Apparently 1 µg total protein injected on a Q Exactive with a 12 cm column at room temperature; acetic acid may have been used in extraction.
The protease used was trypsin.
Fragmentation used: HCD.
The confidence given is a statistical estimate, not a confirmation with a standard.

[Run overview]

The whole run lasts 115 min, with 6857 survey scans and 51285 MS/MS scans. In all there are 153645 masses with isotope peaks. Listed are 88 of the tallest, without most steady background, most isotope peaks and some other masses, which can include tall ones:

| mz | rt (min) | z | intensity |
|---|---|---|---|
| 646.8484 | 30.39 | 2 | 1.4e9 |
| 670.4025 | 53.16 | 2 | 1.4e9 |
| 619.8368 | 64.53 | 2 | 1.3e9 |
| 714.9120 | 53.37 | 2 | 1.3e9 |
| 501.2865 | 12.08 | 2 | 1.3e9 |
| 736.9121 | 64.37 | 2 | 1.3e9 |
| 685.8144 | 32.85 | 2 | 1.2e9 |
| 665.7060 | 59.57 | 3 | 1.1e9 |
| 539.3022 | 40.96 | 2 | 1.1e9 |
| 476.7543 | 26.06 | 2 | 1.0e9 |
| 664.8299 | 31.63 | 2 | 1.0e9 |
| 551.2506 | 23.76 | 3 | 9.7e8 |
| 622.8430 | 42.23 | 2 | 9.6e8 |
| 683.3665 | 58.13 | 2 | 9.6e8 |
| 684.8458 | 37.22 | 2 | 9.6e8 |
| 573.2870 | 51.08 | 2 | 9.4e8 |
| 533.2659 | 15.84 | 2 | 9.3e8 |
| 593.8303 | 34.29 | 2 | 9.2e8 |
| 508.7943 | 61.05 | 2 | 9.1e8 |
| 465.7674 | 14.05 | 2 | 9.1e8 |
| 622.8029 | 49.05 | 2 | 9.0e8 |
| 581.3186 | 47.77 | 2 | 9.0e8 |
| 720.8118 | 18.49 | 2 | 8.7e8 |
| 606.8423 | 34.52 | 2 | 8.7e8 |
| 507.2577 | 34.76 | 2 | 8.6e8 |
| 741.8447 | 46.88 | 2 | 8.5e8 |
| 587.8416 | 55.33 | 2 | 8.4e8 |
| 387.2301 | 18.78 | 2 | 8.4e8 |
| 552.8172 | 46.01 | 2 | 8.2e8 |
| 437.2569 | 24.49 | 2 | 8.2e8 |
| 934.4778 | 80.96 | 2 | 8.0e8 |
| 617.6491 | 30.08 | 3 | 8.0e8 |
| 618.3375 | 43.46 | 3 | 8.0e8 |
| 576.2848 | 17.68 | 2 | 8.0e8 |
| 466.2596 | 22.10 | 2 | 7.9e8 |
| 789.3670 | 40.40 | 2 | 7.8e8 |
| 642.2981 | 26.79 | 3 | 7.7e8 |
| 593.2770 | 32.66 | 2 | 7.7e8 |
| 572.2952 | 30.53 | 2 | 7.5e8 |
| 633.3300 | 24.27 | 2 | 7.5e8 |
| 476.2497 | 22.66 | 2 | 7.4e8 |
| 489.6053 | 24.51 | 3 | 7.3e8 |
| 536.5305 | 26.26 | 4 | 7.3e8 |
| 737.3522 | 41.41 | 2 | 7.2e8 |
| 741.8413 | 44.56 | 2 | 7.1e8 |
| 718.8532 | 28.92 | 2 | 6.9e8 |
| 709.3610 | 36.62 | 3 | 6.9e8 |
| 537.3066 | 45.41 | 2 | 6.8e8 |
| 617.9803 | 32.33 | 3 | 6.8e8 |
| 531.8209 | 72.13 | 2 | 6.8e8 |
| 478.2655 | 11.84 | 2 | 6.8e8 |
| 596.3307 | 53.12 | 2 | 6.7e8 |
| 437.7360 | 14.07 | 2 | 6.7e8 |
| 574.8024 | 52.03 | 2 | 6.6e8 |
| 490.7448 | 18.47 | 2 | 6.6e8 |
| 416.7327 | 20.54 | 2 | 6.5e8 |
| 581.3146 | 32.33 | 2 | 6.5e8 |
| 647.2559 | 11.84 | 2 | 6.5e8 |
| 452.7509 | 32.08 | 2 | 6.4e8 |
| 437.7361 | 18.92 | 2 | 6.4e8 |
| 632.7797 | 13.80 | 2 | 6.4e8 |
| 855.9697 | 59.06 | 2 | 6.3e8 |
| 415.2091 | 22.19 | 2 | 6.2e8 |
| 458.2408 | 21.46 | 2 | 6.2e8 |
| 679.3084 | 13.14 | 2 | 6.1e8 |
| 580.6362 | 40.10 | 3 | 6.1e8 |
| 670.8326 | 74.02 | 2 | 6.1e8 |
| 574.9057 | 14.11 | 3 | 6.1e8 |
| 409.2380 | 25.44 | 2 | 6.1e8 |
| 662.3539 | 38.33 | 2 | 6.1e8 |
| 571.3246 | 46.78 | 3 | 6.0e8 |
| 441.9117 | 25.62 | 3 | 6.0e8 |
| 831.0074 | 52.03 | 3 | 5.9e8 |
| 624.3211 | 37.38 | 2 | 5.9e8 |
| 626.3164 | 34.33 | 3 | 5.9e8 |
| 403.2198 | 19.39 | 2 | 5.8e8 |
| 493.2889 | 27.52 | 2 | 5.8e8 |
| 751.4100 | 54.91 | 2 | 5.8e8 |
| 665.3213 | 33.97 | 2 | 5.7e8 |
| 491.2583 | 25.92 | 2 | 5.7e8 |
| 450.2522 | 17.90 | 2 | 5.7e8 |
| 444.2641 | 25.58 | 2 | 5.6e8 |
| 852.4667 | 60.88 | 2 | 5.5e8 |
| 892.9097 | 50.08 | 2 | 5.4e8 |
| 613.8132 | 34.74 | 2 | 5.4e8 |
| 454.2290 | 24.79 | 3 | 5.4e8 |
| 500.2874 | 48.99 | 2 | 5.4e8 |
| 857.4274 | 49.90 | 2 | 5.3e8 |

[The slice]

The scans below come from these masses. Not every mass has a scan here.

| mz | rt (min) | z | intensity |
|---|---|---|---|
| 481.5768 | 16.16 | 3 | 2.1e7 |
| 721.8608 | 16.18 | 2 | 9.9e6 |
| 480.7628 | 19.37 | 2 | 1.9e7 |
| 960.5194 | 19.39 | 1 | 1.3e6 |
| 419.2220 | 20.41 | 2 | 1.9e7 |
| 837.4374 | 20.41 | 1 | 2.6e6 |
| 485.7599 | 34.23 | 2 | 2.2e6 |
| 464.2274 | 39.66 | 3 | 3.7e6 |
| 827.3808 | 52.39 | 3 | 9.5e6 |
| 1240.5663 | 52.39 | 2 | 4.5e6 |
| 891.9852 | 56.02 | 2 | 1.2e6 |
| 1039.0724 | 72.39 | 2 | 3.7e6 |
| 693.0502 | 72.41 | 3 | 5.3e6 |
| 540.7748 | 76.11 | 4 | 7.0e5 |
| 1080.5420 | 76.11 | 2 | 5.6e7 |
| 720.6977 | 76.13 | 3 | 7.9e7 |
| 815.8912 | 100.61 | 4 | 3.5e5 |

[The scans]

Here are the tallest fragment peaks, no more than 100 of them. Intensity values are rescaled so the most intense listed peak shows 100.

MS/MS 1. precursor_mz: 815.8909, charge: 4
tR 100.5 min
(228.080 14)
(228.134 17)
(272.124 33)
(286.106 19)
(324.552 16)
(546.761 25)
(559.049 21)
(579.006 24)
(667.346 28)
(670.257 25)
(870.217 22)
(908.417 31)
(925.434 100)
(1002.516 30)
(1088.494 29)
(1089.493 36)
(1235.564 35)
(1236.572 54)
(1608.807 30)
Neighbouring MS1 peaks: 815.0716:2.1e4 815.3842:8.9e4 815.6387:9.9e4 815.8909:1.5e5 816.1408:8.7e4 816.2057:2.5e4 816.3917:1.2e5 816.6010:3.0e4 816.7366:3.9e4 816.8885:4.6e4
Candidates: {"DGVASLNEGTLESLTNFFQFYGSNSELYR via the M+2 peak": 0.55}
Fragment matches: internal-LN at 228.134; b3 at 272.124; y5 at 667.346; y8-NH3 at 908.417; y8 at 925.434; y9 at 1088.494; y9 13C at 1089.493; y10 at 1235.564; y10 13C at 1236.572

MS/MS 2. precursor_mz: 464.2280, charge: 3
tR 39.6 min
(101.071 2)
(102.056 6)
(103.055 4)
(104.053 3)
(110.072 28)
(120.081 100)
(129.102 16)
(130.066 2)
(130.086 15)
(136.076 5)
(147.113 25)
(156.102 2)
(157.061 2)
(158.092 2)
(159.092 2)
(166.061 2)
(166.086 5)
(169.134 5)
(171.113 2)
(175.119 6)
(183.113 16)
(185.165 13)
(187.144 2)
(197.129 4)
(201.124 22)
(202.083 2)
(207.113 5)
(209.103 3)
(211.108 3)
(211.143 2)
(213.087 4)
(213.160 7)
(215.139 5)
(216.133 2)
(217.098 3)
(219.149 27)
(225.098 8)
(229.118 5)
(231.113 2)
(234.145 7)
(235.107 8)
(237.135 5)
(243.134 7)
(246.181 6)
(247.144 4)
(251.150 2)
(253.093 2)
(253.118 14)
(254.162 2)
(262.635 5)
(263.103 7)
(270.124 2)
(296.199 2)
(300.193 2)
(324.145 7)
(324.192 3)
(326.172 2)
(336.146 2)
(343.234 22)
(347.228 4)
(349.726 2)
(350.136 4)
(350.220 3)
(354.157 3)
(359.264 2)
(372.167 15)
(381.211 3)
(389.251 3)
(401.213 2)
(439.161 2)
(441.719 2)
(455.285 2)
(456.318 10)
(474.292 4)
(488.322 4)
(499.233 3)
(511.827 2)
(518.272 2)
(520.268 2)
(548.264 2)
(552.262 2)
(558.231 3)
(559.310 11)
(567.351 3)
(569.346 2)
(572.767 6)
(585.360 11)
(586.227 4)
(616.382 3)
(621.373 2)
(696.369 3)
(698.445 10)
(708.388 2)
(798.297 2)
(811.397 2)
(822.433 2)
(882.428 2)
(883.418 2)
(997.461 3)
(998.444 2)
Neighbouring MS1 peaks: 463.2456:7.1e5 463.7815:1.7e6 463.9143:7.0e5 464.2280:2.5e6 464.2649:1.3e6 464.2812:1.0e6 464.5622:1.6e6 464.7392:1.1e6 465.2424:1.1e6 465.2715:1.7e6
Candidates: {"FVFDADHPDISK": 0.99}
Fragment matches: imm(H) at 110.072; imm(F) at 120.081; y1-H2O at 129.102; y1-NH3 at 130.086; y1 at 147.113; y2-H2O at 216.133; a2 at 219.149; y2 at 234.145; b2 at 247.144; internal-PDI at 326.172; y3 at 347.228; internal-DADH at 439.161; y8^2 at 441.719; y9^2 at 499.233; y5 at 559.310; y10^2 at 572.767; y6 at 696.369; y7 at 811.397; y8 at 882.428; y9 at 997.461
Probable co-eluting peptide: HSFPTNSFDIVK (3+), giving b2 at 225.098; y2 at 246.181; y3 at 359.264; b3 at 372.167; y4 at 474.292; y6 at 708.388; y7 at 822.433

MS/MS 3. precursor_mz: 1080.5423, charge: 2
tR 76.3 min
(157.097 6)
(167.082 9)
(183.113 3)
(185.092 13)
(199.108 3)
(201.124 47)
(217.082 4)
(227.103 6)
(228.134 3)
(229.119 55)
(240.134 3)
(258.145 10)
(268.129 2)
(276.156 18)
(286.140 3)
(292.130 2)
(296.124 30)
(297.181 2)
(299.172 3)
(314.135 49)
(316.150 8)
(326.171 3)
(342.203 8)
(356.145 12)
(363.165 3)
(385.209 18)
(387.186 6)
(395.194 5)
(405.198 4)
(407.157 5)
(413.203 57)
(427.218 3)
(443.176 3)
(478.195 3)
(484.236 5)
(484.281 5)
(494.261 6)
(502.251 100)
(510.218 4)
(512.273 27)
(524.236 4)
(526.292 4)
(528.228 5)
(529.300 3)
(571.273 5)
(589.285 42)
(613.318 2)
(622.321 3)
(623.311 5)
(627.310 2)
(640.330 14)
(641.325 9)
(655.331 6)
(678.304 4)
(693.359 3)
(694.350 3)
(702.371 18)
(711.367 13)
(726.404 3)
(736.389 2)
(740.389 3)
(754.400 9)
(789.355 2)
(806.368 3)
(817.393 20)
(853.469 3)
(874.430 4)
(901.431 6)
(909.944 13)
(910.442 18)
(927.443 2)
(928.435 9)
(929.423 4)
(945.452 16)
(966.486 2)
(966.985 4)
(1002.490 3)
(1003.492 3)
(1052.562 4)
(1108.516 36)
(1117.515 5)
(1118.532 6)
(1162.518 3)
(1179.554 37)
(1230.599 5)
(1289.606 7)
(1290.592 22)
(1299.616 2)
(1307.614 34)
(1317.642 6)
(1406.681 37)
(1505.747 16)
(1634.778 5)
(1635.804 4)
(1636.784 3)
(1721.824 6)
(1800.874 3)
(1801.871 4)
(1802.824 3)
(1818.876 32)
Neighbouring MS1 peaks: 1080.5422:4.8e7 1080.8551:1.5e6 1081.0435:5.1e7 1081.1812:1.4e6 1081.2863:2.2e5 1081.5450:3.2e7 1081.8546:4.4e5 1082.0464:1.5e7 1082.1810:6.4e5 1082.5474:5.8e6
Candidates: {"DLLPSEVVQAYQDLSPEEK": 0.99}
Fragment matches: internal-PS-CO at 157.097; internal-PS-H2O at 167.082; internal-PS at 185.092; internal-PE-CO at 199.108; a2 at 201.124; internal-SE at 217.082; internal-PE at 227.103; internal-VQ at 228.134; b2 at 229.119; y2-H2O at 258.145; y2 at 276.156; internal-YQ at 292.130; internal-PSE-H2O at 296.124; internal-VQA at 299.172; internal-PSE at 314.135; internal-SEV at 316.150; b3 at 342.203; internal-PEE at 356.145; internal-QAY at 363.165; y3-H2O at 387.186; y3 at 405.198; internal-YQD at 407.157; internal-PSEV at 413.203; internal-LPSE at 427.218; internal-SPEE at 443.176; internal-AYQD at 478.195; y4-H2O at 484.236; y4 at 502.251; internal-PSEVV at 512.273; b5 at 526.292; y5-H2O at 571.273; y5 at 589.285; internal-PSEVVQ at 640.330; b6 at 655.331; y6 at 702.371; a7 at 726.404; b7-H2O at 736.389; b7 at 754.400; y7 at 817.393; b8 at 853.469; y16-NH3^2 at 901.431; y16^2 at 909.944; y16^2 13C at 910.442; y8-H2O at 927.443; y8-NH3 at 928.435; y8 at 945.452; y17^2 at 966.486; y17^2 13C at 966.985; b10 at 1052.562; y9 at 1108.516; y10-NH3 at 1162.518; y10 at 1179.554; y11-H2O at 1289.606; y11-NH3 at 1290.592; y11 at 1307.614; y12 at 1406.681; y13 at 1505.747; y14 at 1634.778; y15 at 1721.824; y16-H2O at 1800.874; y16-H2O 13C at 1801.871; y16 at 1818.876

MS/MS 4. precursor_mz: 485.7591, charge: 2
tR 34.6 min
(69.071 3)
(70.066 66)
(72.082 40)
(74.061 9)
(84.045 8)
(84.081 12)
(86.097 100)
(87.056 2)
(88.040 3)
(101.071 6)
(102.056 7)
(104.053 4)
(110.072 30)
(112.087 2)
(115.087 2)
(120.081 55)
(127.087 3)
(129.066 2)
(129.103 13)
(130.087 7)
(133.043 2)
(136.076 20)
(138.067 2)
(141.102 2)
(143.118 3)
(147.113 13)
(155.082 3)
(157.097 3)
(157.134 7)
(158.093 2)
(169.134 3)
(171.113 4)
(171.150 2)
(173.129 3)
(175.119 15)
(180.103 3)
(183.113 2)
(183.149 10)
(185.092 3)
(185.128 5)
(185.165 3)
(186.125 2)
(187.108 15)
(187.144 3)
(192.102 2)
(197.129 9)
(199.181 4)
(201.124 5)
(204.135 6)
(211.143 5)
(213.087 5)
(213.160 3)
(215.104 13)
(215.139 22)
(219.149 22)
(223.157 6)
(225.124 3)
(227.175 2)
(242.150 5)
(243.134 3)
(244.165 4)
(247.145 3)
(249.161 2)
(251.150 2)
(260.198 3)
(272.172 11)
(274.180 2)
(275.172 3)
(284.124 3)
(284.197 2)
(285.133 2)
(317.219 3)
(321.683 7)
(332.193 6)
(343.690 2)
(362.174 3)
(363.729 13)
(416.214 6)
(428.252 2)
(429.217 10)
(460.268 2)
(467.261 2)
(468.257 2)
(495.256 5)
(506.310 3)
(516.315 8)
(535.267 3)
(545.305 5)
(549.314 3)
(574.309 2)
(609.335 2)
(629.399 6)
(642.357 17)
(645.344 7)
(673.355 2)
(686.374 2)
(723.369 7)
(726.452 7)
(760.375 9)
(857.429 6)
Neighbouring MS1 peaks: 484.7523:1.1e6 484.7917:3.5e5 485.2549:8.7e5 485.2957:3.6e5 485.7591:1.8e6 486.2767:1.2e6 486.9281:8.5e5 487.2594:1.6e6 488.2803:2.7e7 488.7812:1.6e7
Candidates: {"IPDANWVR": 0.90}
Fragment matches: imm(P) at 70.066; imm(V) at 72.082; imm(L/I) at 86.097; imm(N) at 87.056; imm(D) at 88.040; imm(R-NH3) at 112.087; y1-NH3 at 158.093; y1 at 175.119; a2 at 183.149; b2 at 211.143; internal-PDA at 284.124; y7^2 at 429.217; y3 at 460.268; y4 at 574.309; y5 at 645.344; y6 at 760.375; y7 at 857.429
Probable co-eluting peptide: ELPLAQGIK (2+), giving y1 at 147.113; b2 at 243.134; y2 at 260.198; y3 at 317.219; y5 at 516.315; y6 at 629.399; y7 at 726.452

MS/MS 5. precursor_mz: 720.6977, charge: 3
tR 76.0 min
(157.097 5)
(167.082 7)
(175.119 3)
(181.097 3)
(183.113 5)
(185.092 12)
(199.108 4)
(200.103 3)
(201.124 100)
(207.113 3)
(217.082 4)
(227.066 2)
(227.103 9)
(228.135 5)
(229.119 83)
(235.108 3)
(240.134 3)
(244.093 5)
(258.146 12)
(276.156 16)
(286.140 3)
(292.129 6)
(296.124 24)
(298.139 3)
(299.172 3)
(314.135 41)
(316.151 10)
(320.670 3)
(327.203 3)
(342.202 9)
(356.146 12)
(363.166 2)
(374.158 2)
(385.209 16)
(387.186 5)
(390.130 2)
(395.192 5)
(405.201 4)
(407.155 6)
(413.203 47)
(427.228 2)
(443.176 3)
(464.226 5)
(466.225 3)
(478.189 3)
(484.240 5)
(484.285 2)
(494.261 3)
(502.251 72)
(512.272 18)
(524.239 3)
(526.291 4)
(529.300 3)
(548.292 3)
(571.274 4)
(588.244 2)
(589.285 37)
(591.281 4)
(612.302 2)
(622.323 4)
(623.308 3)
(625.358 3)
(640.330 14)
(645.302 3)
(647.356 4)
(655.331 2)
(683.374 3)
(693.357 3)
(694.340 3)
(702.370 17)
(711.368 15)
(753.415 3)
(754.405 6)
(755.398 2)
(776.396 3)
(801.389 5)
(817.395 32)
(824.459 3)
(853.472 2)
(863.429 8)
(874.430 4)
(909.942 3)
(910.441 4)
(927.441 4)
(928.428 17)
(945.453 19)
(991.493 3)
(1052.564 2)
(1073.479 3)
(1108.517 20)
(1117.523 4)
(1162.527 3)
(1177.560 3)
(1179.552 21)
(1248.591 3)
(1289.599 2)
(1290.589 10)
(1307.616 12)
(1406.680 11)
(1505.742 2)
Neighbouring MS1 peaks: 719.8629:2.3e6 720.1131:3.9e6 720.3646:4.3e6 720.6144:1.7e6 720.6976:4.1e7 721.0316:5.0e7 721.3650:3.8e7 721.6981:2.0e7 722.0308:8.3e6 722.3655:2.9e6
The same neutral mass as scan 3, in a different charge state and at about the same time. Shared peaks include scan 3's y7, y8, y9, y10, y11, y12, y13 and y16^2.
Candidates: {"DLLPSEVVQAYQDLSPEEK": 0.99}
Fragment matches: internal-PS-CO at 157.097; internal-PS-H2O at 167.082; internal-PS at 185.092; internal-PE-CO at 199.108; internal-QA at 200.103; a2 at 201.124; internal-AY-CO at 207.113; internal-SE at 217.082; internal-PE at 227.103; internal-VQ at 228.135; b2 at 229.119; internal-AY at 235.108; internal-QD at 244.093; y2-H2O at 258.146; y2 at 276.156; y5-H2O^2 at 286.140; internal-YQ at 292.129; internal-PSE-H2O at 296.124; internal-SEV-H2O at 298.139; internal-VQA at 299.172; internal-PSE at 314.135; internal-SEV at 316.151; internal-VVQ at 327.203; b3 at 342.202; internal-PEE at 356.146; internal-QAY at 363.166; y3-H2O at 387.186; y3 at 405.201; internal-YQD at 407.155; internal-PSEV at 413.203; internal-SPEE at 443.176; y8-H2O^2 at 464.226; y4-H2O at 484.240; y4 at 502.251; internal-PSEVV at 512.272; b5 at 526.291; y5-H2O at 571.274; y5 at 589.285; internal-PSEVVQ at 640.330; y11-H2O^2 at 645.302; b6 at 655.331; y6 at 702.370; b7 at 754.405; y7 at 817.395; b8 at 853.472; y16^2 at 909.942; y16^2 13C at 910.441; y8-H2O at 927.441; y8-NH3 at 928.428; y8 at 945.453; b10 at 1052.564; y9 at 1108.517; y10-NH3 at 1162.527; y10 at 1179.552; y11-H2O at 1289.599; y11-NH3 at 1290.589; y11 at 1307.616; y12 at 1406.680; y13 at 1505.742
Probable co-eluting peptide: ISQWTNAIADAQSEVEMLR (3+), giving y1 at 175.119; y5 at 647.356; y6 at 776.396; b7 at 801.389; y7 at 863.429; y8 at 991.493; y10 at 1177.560; y11 at 1248.591

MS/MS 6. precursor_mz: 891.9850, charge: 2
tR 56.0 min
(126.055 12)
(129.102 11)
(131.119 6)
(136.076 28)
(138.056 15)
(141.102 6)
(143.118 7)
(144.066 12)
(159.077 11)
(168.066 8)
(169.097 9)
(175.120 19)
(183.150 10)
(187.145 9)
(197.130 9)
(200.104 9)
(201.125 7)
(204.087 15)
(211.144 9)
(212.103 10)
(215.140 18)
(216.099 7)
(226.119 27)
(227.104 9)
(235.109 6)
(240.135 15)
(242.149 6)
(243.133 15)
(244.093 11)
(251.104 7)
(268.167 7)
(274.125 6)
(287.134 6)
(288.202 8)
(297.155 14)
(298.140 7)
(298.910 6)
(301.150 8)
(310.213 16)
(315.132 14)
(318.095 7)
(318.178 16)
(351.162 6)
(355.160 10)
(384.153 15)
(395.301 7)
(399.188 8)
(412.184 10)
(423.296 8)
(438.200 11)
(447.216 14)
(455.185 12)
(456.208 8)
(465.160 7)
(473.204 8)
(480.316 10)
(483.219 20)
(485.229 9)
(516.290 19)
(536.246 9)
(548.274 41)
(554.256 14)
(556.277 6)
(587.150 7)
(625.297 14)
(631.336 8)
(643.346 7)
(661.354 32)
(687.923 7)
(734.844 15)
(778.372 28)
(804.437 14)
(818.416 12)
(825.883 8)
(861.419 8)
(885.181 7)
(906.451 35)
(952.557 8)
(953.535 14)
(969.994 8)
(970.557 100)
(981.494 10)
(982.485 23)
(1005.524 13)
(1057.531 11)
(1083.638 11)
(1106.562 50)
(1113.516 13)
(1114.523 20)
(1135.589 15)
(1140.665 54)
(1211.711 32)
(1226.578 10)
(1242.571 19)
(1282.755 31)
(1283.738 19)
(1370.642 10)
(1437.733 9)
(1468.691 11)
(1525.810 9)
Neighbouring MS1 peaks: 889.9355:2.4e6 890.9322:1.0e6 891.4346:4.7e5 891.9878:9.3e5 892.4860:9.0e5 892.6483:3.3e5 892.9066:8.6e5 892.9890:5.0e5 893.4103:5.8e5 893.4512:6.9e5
Candidates: {"GTVDGAAAGLPLVLTENGK": 0.99}
Fragment matches: y1-H2O at 129.102; b2 at 159.077; internal-GAA at 200.104; b3-H2O at 240.135; internal-AGL at 242.149; internal-DGA at 244.093; internal-GLP at 268.167; y3-NH3 at 301.150; internal-PLV at 310.213; internal-DGAA at 315.132; y3 at 318.178; b4-H2O at 355.160; b5-H2O at 412.184; internal-LPLV at 423.296; y4 at 447.216; b6-H2O at 483.219; y5 at 548.274; b7-H2O at 554.256; b8-H2O at 625.297; y6-H2O at 643.346; y6 at 661.354; y17-NH3^2 at 804.437; y9-H2O at 952.557; y9-NH3 at 953.535; y9 at 970.557; b12-H2O at 1005.524; y10 at 1083.638; y11 at 1140.665; y12 at 1211.711; y13 at 1282.755; y16 at 1525.810
Probable co-eluting peptide: FDSDDVTVQFDGVNAR (2+), giving y1 at 175.120; b4 at 465.160; y5 at 516.290; y8 at 906.451; y10 at 1106.562

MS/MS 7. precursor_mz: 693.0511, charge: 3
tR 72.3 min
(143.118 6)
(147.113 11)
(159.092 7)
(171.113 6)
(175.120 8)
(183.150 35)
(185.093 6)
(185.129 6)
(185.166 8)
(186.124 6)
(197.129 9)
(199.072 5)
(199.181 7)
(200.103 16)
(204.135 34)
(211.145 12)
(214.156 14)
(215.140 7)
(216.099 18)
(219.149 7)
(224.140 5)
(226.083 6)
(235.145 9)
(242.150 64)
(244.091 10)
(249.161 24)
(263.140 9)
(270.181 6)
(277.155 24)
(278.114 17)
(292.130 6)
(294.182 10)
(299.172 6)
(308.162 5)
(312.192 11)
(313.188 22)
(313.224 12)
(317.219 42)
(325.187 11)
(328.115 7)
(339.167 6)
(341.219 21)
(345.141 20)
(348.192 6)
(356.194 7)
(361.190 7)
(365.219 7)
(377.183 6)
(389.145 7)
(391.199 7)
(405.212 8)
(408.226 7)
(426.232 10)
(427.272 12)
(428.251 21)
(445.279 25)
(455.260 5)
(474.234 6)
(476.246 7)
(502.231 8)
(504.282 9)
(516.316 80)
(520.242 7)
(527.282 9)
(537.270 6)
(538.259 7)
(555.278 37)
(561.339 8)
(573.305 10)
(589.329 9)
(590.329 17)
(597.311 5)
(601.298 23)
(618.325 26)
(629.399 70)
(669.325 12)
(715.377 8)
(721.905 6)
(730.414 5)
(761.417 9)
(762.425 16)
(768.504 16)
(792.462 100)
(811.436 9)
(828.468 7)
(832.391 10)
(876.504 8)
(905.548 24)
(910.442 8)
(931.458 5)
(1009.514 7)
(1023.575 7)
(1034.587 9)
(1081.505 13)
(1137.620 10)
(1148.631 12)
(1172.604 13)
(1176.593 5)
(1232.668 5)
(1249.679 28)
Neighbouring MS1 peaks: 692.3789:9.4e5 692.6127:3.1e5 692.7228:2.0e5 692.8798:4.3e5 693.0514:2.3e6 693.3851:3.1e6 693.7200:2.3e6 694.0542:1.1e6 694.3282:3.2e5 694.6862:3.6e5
Candidates: {"AGIVYNPITNELYLAQLGK": 0.99}
Fragment matches: internal-GI-CO at 143.118; y1 at 147.113; internal-GI at 171.113; internal-PI-CO at 183.150; internal-LA at 185.129; y2-H2O at 186.124; internal-IT-H2O at 197.129; internal-AQ at 200.103; y2 at 204.135; internal-PI at 211.145; a3 at 214.156; internal-IT at 215.140; internal-TN at 216.099; b3-H2O at 224.140; internal-VY-CO at 235.145; b3 at 242.150; internal-LY-CO at 249.161; internal-VY at 263.140; internal-GIV at 270.181; internal-LY at 277.155; internal-YN at 278.114; internal-PIT-H2O at 294.182; internal-QLG at 299.172; internal-PIT at 312.192; internal-LAQ at 313.188; a4 at 313.224; y3 at 317.219; internal-NPI at 325.187; b4 at 341.219; internal-TNE at 345.141; internal-YLA at 348.192; internal-VYN at 377.183; y4-NH3 at 428.251; y4 at 445.279; internal-VYNP at 474.234; b5 at 504.282; y5 at 516.316; internal-NELY at 520.242; internal-PITNE at 555.278; a6 at 590.329; b6-NH3 at 601.298; b6 at 618.325; y6 at 629.399; b7 at 715.377; y13-NH3^2 at 721.905; y13^2 at 730.414; y7 at 792.462; b8-NH3 at 811.436; b8 at 828.468; y8 at 905.548; y9 at 1034.587; y10 at 1148.631; b11 at 1172.604; y11 at 1249.679

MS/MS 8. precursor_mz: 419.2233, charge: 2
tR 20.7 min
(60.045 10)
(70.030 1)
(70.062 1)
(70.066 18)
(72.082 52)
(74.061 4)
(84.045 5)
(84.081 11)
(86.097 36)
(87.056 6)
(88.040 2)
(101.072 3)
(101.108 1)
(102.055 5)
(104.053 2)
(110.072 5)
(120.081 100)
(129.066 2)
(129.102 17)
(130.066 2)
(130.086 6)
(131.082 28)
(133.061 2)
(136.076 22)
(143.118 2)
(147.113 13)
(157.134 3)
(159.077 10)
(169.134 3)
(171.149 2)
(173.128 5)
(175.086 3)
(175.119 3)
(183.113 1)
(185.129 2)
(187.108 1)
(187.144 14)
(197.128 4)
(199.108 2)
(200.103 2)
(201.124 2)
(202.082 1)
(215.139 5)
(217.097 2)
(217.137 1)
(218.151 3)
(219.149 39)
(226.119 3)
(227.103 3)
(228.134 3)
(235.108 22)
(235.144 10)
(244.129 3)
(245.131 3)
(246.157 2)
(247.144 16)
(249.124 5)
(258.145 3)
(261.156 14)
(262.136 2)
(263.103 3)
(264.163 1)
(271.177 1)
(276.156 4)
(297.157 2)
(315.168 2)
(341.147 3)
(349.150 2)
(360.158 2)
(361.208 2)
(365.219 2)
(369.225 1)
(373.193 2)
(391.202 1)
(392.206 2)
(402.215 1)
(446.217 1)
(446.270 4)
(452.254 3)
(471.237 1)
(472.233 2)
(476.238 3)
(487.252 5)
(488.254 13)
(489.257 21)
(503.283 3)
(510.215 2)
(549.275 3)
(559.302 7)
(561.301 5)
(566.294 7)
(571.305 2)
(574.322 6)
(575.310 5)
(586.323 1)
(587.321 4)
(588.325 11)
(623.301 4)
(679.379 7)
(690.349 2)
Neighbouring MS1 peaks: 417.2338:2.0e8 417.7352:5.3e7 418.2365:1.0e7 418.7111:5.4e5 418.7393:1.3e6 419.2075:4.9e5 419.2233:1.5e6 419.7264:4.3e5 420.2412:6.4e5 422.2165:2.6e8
Candidates: {"YVVDVDK": 0.99}
Fragment matches: imm(V) at 72.082; imm(K-NH3) at 84.081; imm(D) at 88.040; imm(K) at 101.108; y1-H2O at 129.102; y1-NH3 at 130.086; imm(Y) at 136.076; y1 at 147.113; a2 at 235.144; y2-H2O at 244.129; b2-H2O at 245.131; y2 at 262.136; y3 at 361.208; y4 at 476.238; y5 at 575.310

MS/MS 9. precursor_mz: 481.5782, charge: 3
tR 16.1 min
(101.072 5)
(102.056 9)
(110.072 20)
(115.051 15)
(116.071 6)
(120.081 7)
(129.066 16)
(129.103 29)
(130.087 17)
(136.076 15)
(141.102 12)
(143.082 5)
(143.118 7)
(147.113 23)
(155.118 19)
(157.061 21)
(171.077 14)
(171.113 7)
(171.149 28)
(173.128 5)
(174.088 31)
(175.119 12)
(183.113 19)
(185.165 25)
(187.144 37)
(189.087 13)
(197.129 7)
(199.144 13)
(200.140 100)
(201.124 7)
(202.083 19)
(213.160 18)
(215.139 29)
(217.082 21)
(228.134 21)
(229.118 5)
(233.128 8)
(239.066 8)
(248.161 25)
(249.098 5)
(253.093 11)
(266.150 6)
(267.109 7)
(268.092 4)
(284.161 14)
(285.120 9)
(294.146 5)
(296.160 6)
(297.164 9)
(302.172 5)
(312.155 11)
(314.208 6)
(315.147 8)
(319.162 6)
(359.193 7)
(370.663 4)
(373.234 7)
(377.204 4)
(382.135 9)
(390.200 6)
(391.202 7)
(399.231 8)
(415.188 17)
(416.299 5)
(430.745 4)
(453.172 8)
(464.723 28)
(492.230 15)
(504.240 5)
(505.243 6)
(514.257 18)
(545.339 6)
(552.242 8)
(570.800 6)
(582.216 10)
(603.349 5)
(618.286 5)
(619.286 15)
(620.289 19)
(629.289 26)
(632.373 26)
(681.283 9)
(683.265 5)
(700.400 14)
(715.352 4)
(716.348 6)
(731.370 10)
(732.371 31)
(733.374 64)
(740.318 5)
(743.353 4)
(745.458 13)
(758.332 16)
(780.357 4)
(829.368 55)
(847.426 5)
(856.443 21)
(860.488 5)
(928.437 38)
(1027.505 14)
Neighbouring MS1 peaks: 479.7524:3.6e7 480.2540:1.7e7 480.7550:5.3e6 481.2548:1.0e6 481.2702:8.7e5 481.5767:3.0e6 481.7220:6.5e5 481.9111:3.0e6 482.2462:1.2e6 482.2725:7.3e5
Candidates: {"NSTLVVAEHDETK": 0.99}
Fragment matches: imm(E) at 102.056; imm(H) at 110.072; y2-NH3^2 at 116.071; y1-H2O at 129.103; y1-NH3 at 130.087; y1 at 147.113; a2 at 174.088; b2 at 202.083; y2 at 248.161; internal-STL-H2O at 284.161; b3-H2O at 285.120; internal-STL at 302.172; internal-TLV at 314.208; y5^2 at 315.147; y3-H2O at 359.193; y6-H2O^2 at 370.663; y3 at 377.204; internal-EHD at 382.135; y7^2 at 415.188; internal-AEHD at 453.172; y8^2 at 464.723; y4 at 492.230; y9^2 at 514.257; y10^2 at 570.800; y5 at 629.289; y6-H2O at 740.318; y6 at 758.332; y7 at 829.368; y8 at 928.437; y9 at 1027.505

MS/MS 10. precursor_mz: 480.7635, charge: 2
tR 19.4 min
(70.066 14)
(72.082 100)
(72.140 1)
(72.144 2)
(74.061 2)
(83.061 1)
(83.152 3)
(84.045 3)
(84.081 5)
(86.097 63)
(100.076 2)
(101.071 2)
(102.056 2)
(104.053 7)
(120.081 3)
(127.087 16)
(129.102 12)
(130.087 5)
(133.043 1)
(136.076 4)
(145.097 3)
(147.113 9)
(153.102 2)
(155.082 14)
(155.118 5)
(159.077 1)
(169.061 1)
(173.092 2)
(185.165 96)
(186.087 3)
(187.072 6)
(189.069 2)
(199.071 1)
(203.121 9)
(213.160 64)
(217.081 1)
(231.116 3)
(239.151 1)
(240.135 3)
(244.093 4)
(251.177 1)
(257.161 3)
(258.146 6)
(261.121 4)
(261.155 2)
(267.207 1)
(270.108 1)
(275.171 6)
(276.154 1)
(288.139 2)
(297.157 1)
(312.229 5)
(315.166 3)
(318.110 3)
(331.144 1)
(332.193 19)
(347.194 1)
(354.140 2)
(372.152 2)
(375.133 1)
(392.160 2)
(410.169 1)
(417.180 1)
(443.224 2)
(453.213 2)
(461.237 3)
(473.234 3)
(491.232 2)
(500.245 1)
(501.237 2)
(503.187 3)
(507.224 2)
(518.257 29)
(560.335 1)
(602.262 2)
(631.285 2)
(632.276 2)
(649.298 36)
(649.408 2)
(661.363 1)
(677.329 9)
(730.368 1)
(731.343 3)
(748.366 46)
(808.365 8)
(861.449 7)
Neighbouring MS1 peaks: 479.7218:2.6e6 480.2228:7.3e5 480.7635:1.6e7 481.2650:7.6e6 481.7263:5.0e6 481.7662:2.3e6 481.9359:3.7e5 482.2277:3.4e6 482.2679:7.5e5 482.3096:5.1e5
Candidates: {"VLVMGEGQK": 0.99}
Fragment matches: imm(V) at 72.082; imm(E-H2O) at 84.045; imm(K-NH3) at 84.081; imm(L/I) at 86.097; imm(Q) at 101.071; imm(E) at 102.056; imm(M) at 104.053; y1-H2O at 129.102; y1-NH3 at 130.087; y1 at 147.113; internal-GE-CO at 159.077; internal-GE-H2O at 169.061; a2 at 185.165; internal-GQ at 186.087; internal-GE at 187.072; internal-MG at 189.069; internal-VM-CO at 203.121; b2 at 213.160; internal-VM at 231.116; internal-GEG at 244.093; y2-H2O at 257.161; y2-NH3 at 258.146; y2 at 275.171; internal-VMG at 288.139; b3 at 312.229; y3-NH3 at 315.166; internal-MGE at 318.110; y3 at 332.193; internal-GEGQ at 372.152; internal-MGEG at 375.133; internal-VMGE at 417.180; y4-H2O at 443.224; y4 at 461.237; y5-H2O at 500.245; y5 at 518.257; y6-H2O at 631.285; y6-NH3 at 632.276; y6 at 649.298; y7-NH3 at 731.343; y7 at 748.366; y8 at 861.449

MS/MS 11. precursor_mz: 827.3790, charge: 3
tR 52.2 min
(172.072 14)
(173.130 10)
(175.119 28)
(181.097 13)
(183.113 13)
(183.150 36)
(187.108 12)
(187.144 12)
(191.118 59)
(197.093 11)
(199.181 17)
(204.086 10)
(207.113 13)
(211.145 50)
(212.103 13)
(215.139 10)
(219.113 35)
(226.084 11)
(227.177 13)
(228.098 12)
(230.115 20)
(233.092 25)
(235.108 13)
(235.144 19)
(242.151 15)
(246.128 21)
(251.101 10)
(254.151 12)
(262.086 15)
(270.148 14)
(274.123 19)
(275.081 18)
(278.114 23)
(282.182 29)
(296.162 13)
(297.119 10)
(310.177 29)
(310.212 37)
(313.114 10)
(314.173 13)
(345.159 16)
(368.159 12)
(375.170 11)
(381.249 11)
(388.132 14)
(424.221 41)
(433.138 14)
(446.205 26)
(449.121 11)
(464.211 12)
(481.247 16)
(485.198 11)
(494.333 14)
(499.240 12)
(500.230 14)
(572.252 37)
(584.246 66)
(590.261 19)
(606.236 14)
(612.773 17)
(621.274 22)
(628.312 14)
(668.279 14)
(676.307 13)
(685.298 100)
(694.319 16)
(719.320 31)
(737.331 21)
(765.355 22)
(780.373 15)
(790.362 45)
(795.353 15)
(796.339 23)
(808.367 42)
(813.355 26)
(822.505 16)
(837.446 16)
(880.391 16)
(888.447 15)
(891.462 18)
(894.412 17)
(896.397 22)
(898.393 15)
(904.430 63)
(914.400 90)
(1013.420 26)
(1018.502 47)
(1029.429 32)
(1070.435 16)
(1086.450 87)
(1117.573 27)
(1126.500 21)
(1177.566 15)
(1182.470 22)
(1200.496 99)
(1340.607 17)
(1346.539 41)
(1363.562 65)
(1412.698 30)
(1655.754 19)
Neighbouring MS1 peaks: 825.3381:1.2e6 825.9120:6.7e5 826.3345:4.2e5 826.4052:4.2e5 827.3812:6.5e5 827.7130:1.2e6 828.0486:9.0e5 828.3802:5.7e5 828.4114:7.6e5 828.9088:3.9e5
Candidates: {"AFSGTC(cam)IAPLVYNGDTQTC(cam)NYK": 0.99}
Fragment matches: internal-NG at 172.072; internal-PL-CO at 183.150; a2 at 191.118; internal-FS-CO at 207.113; internal-PL at 211.145; internal-TQ-H2O at 212.103; b2 at 219.113; internal-TQ at 230.115; internal-FS at 235.108; internal-C(cam)I-CO at 246.128; internal-TC(cam) at 262.086; internal-C(cam)I at 274.123; internal-C(cam)N at 275.081; internal-YN at 278.114; internal-IAP at 282.182; y2 at 310.177; internal-PLV at 310.212; b4-H2O at 345.159; internal-TC(cam)I at 375.170; internal-APLV at 381.249; y3 at 424.221; b5-H2O at 446.205; b5 at 464.211; y4 at 584.246; b6-H2O at 606.236; y5-NH3 at 668.279; y5 at 685.298; b7-H2O at 719.320; b7 at 737.331; a8 at 780.373; b8-H2O at 790.362; y6-H2O at 795.353; y6-NH3 at 796.339; b8 at 808.367; y6 at 813.355; y7-H2O at 896.397; y7 at 914.400; b10 at 1018.502; y8 at 1029.429; y9 at 1086.450; b11 at 1117.573; y10 at 1200.496; y11-NH3 at 1346.539; y11 at 1363.562; y14-NH3 at 1655.754

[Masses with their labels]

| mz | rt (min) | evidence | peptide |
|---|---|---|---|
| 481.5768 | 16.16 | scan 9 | NSTLVVAEHDETK |
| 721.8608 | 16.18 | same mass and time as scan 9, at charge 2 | NSTLVVAEHDETK |
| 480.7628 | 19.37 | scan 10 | VLVMGEGQK |
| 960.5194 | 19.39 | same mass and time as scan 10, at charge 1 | VLVMGEGQK |
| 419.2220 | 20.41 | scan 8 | YVVDVDK |
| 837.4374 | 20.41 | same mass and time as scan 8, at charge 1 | YVVDVDK |
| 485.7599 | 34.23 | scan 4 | IPDANWVR |
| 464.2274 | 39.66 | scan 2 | FVFDADHPDISK |
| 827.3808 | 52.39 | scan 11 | AFSGTC(cam)IAPLVYNGDTQTC(cam)NYK |
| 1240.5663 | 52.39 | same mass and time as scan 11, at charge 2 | AFSGTC(cam)IAPLVYNGDTQTC(cam)NYK |
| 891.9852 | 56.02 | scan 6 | GTVDGAAAGLPLVLTENGK |
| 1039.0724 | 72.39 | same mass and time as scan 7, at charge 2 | AGIVYNPITNELYLAQLGK |
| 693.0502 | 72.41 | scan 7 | AGIVYNPITNELYLAQLGK |
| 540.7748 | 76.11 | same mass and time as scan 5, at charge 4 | DLLPSEVVQAYQDLSPEEK |
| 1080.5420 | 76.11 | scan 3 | DLLPSEVVQAYQDLSPEEK |
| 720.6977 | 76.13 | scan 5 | DLLPSEVVQAYQDLSPEEK |
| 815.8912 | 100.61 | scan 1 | DGVASLNEGTLESLTNFFQFYGSNSELYR via the M+2 peak (uncertain) |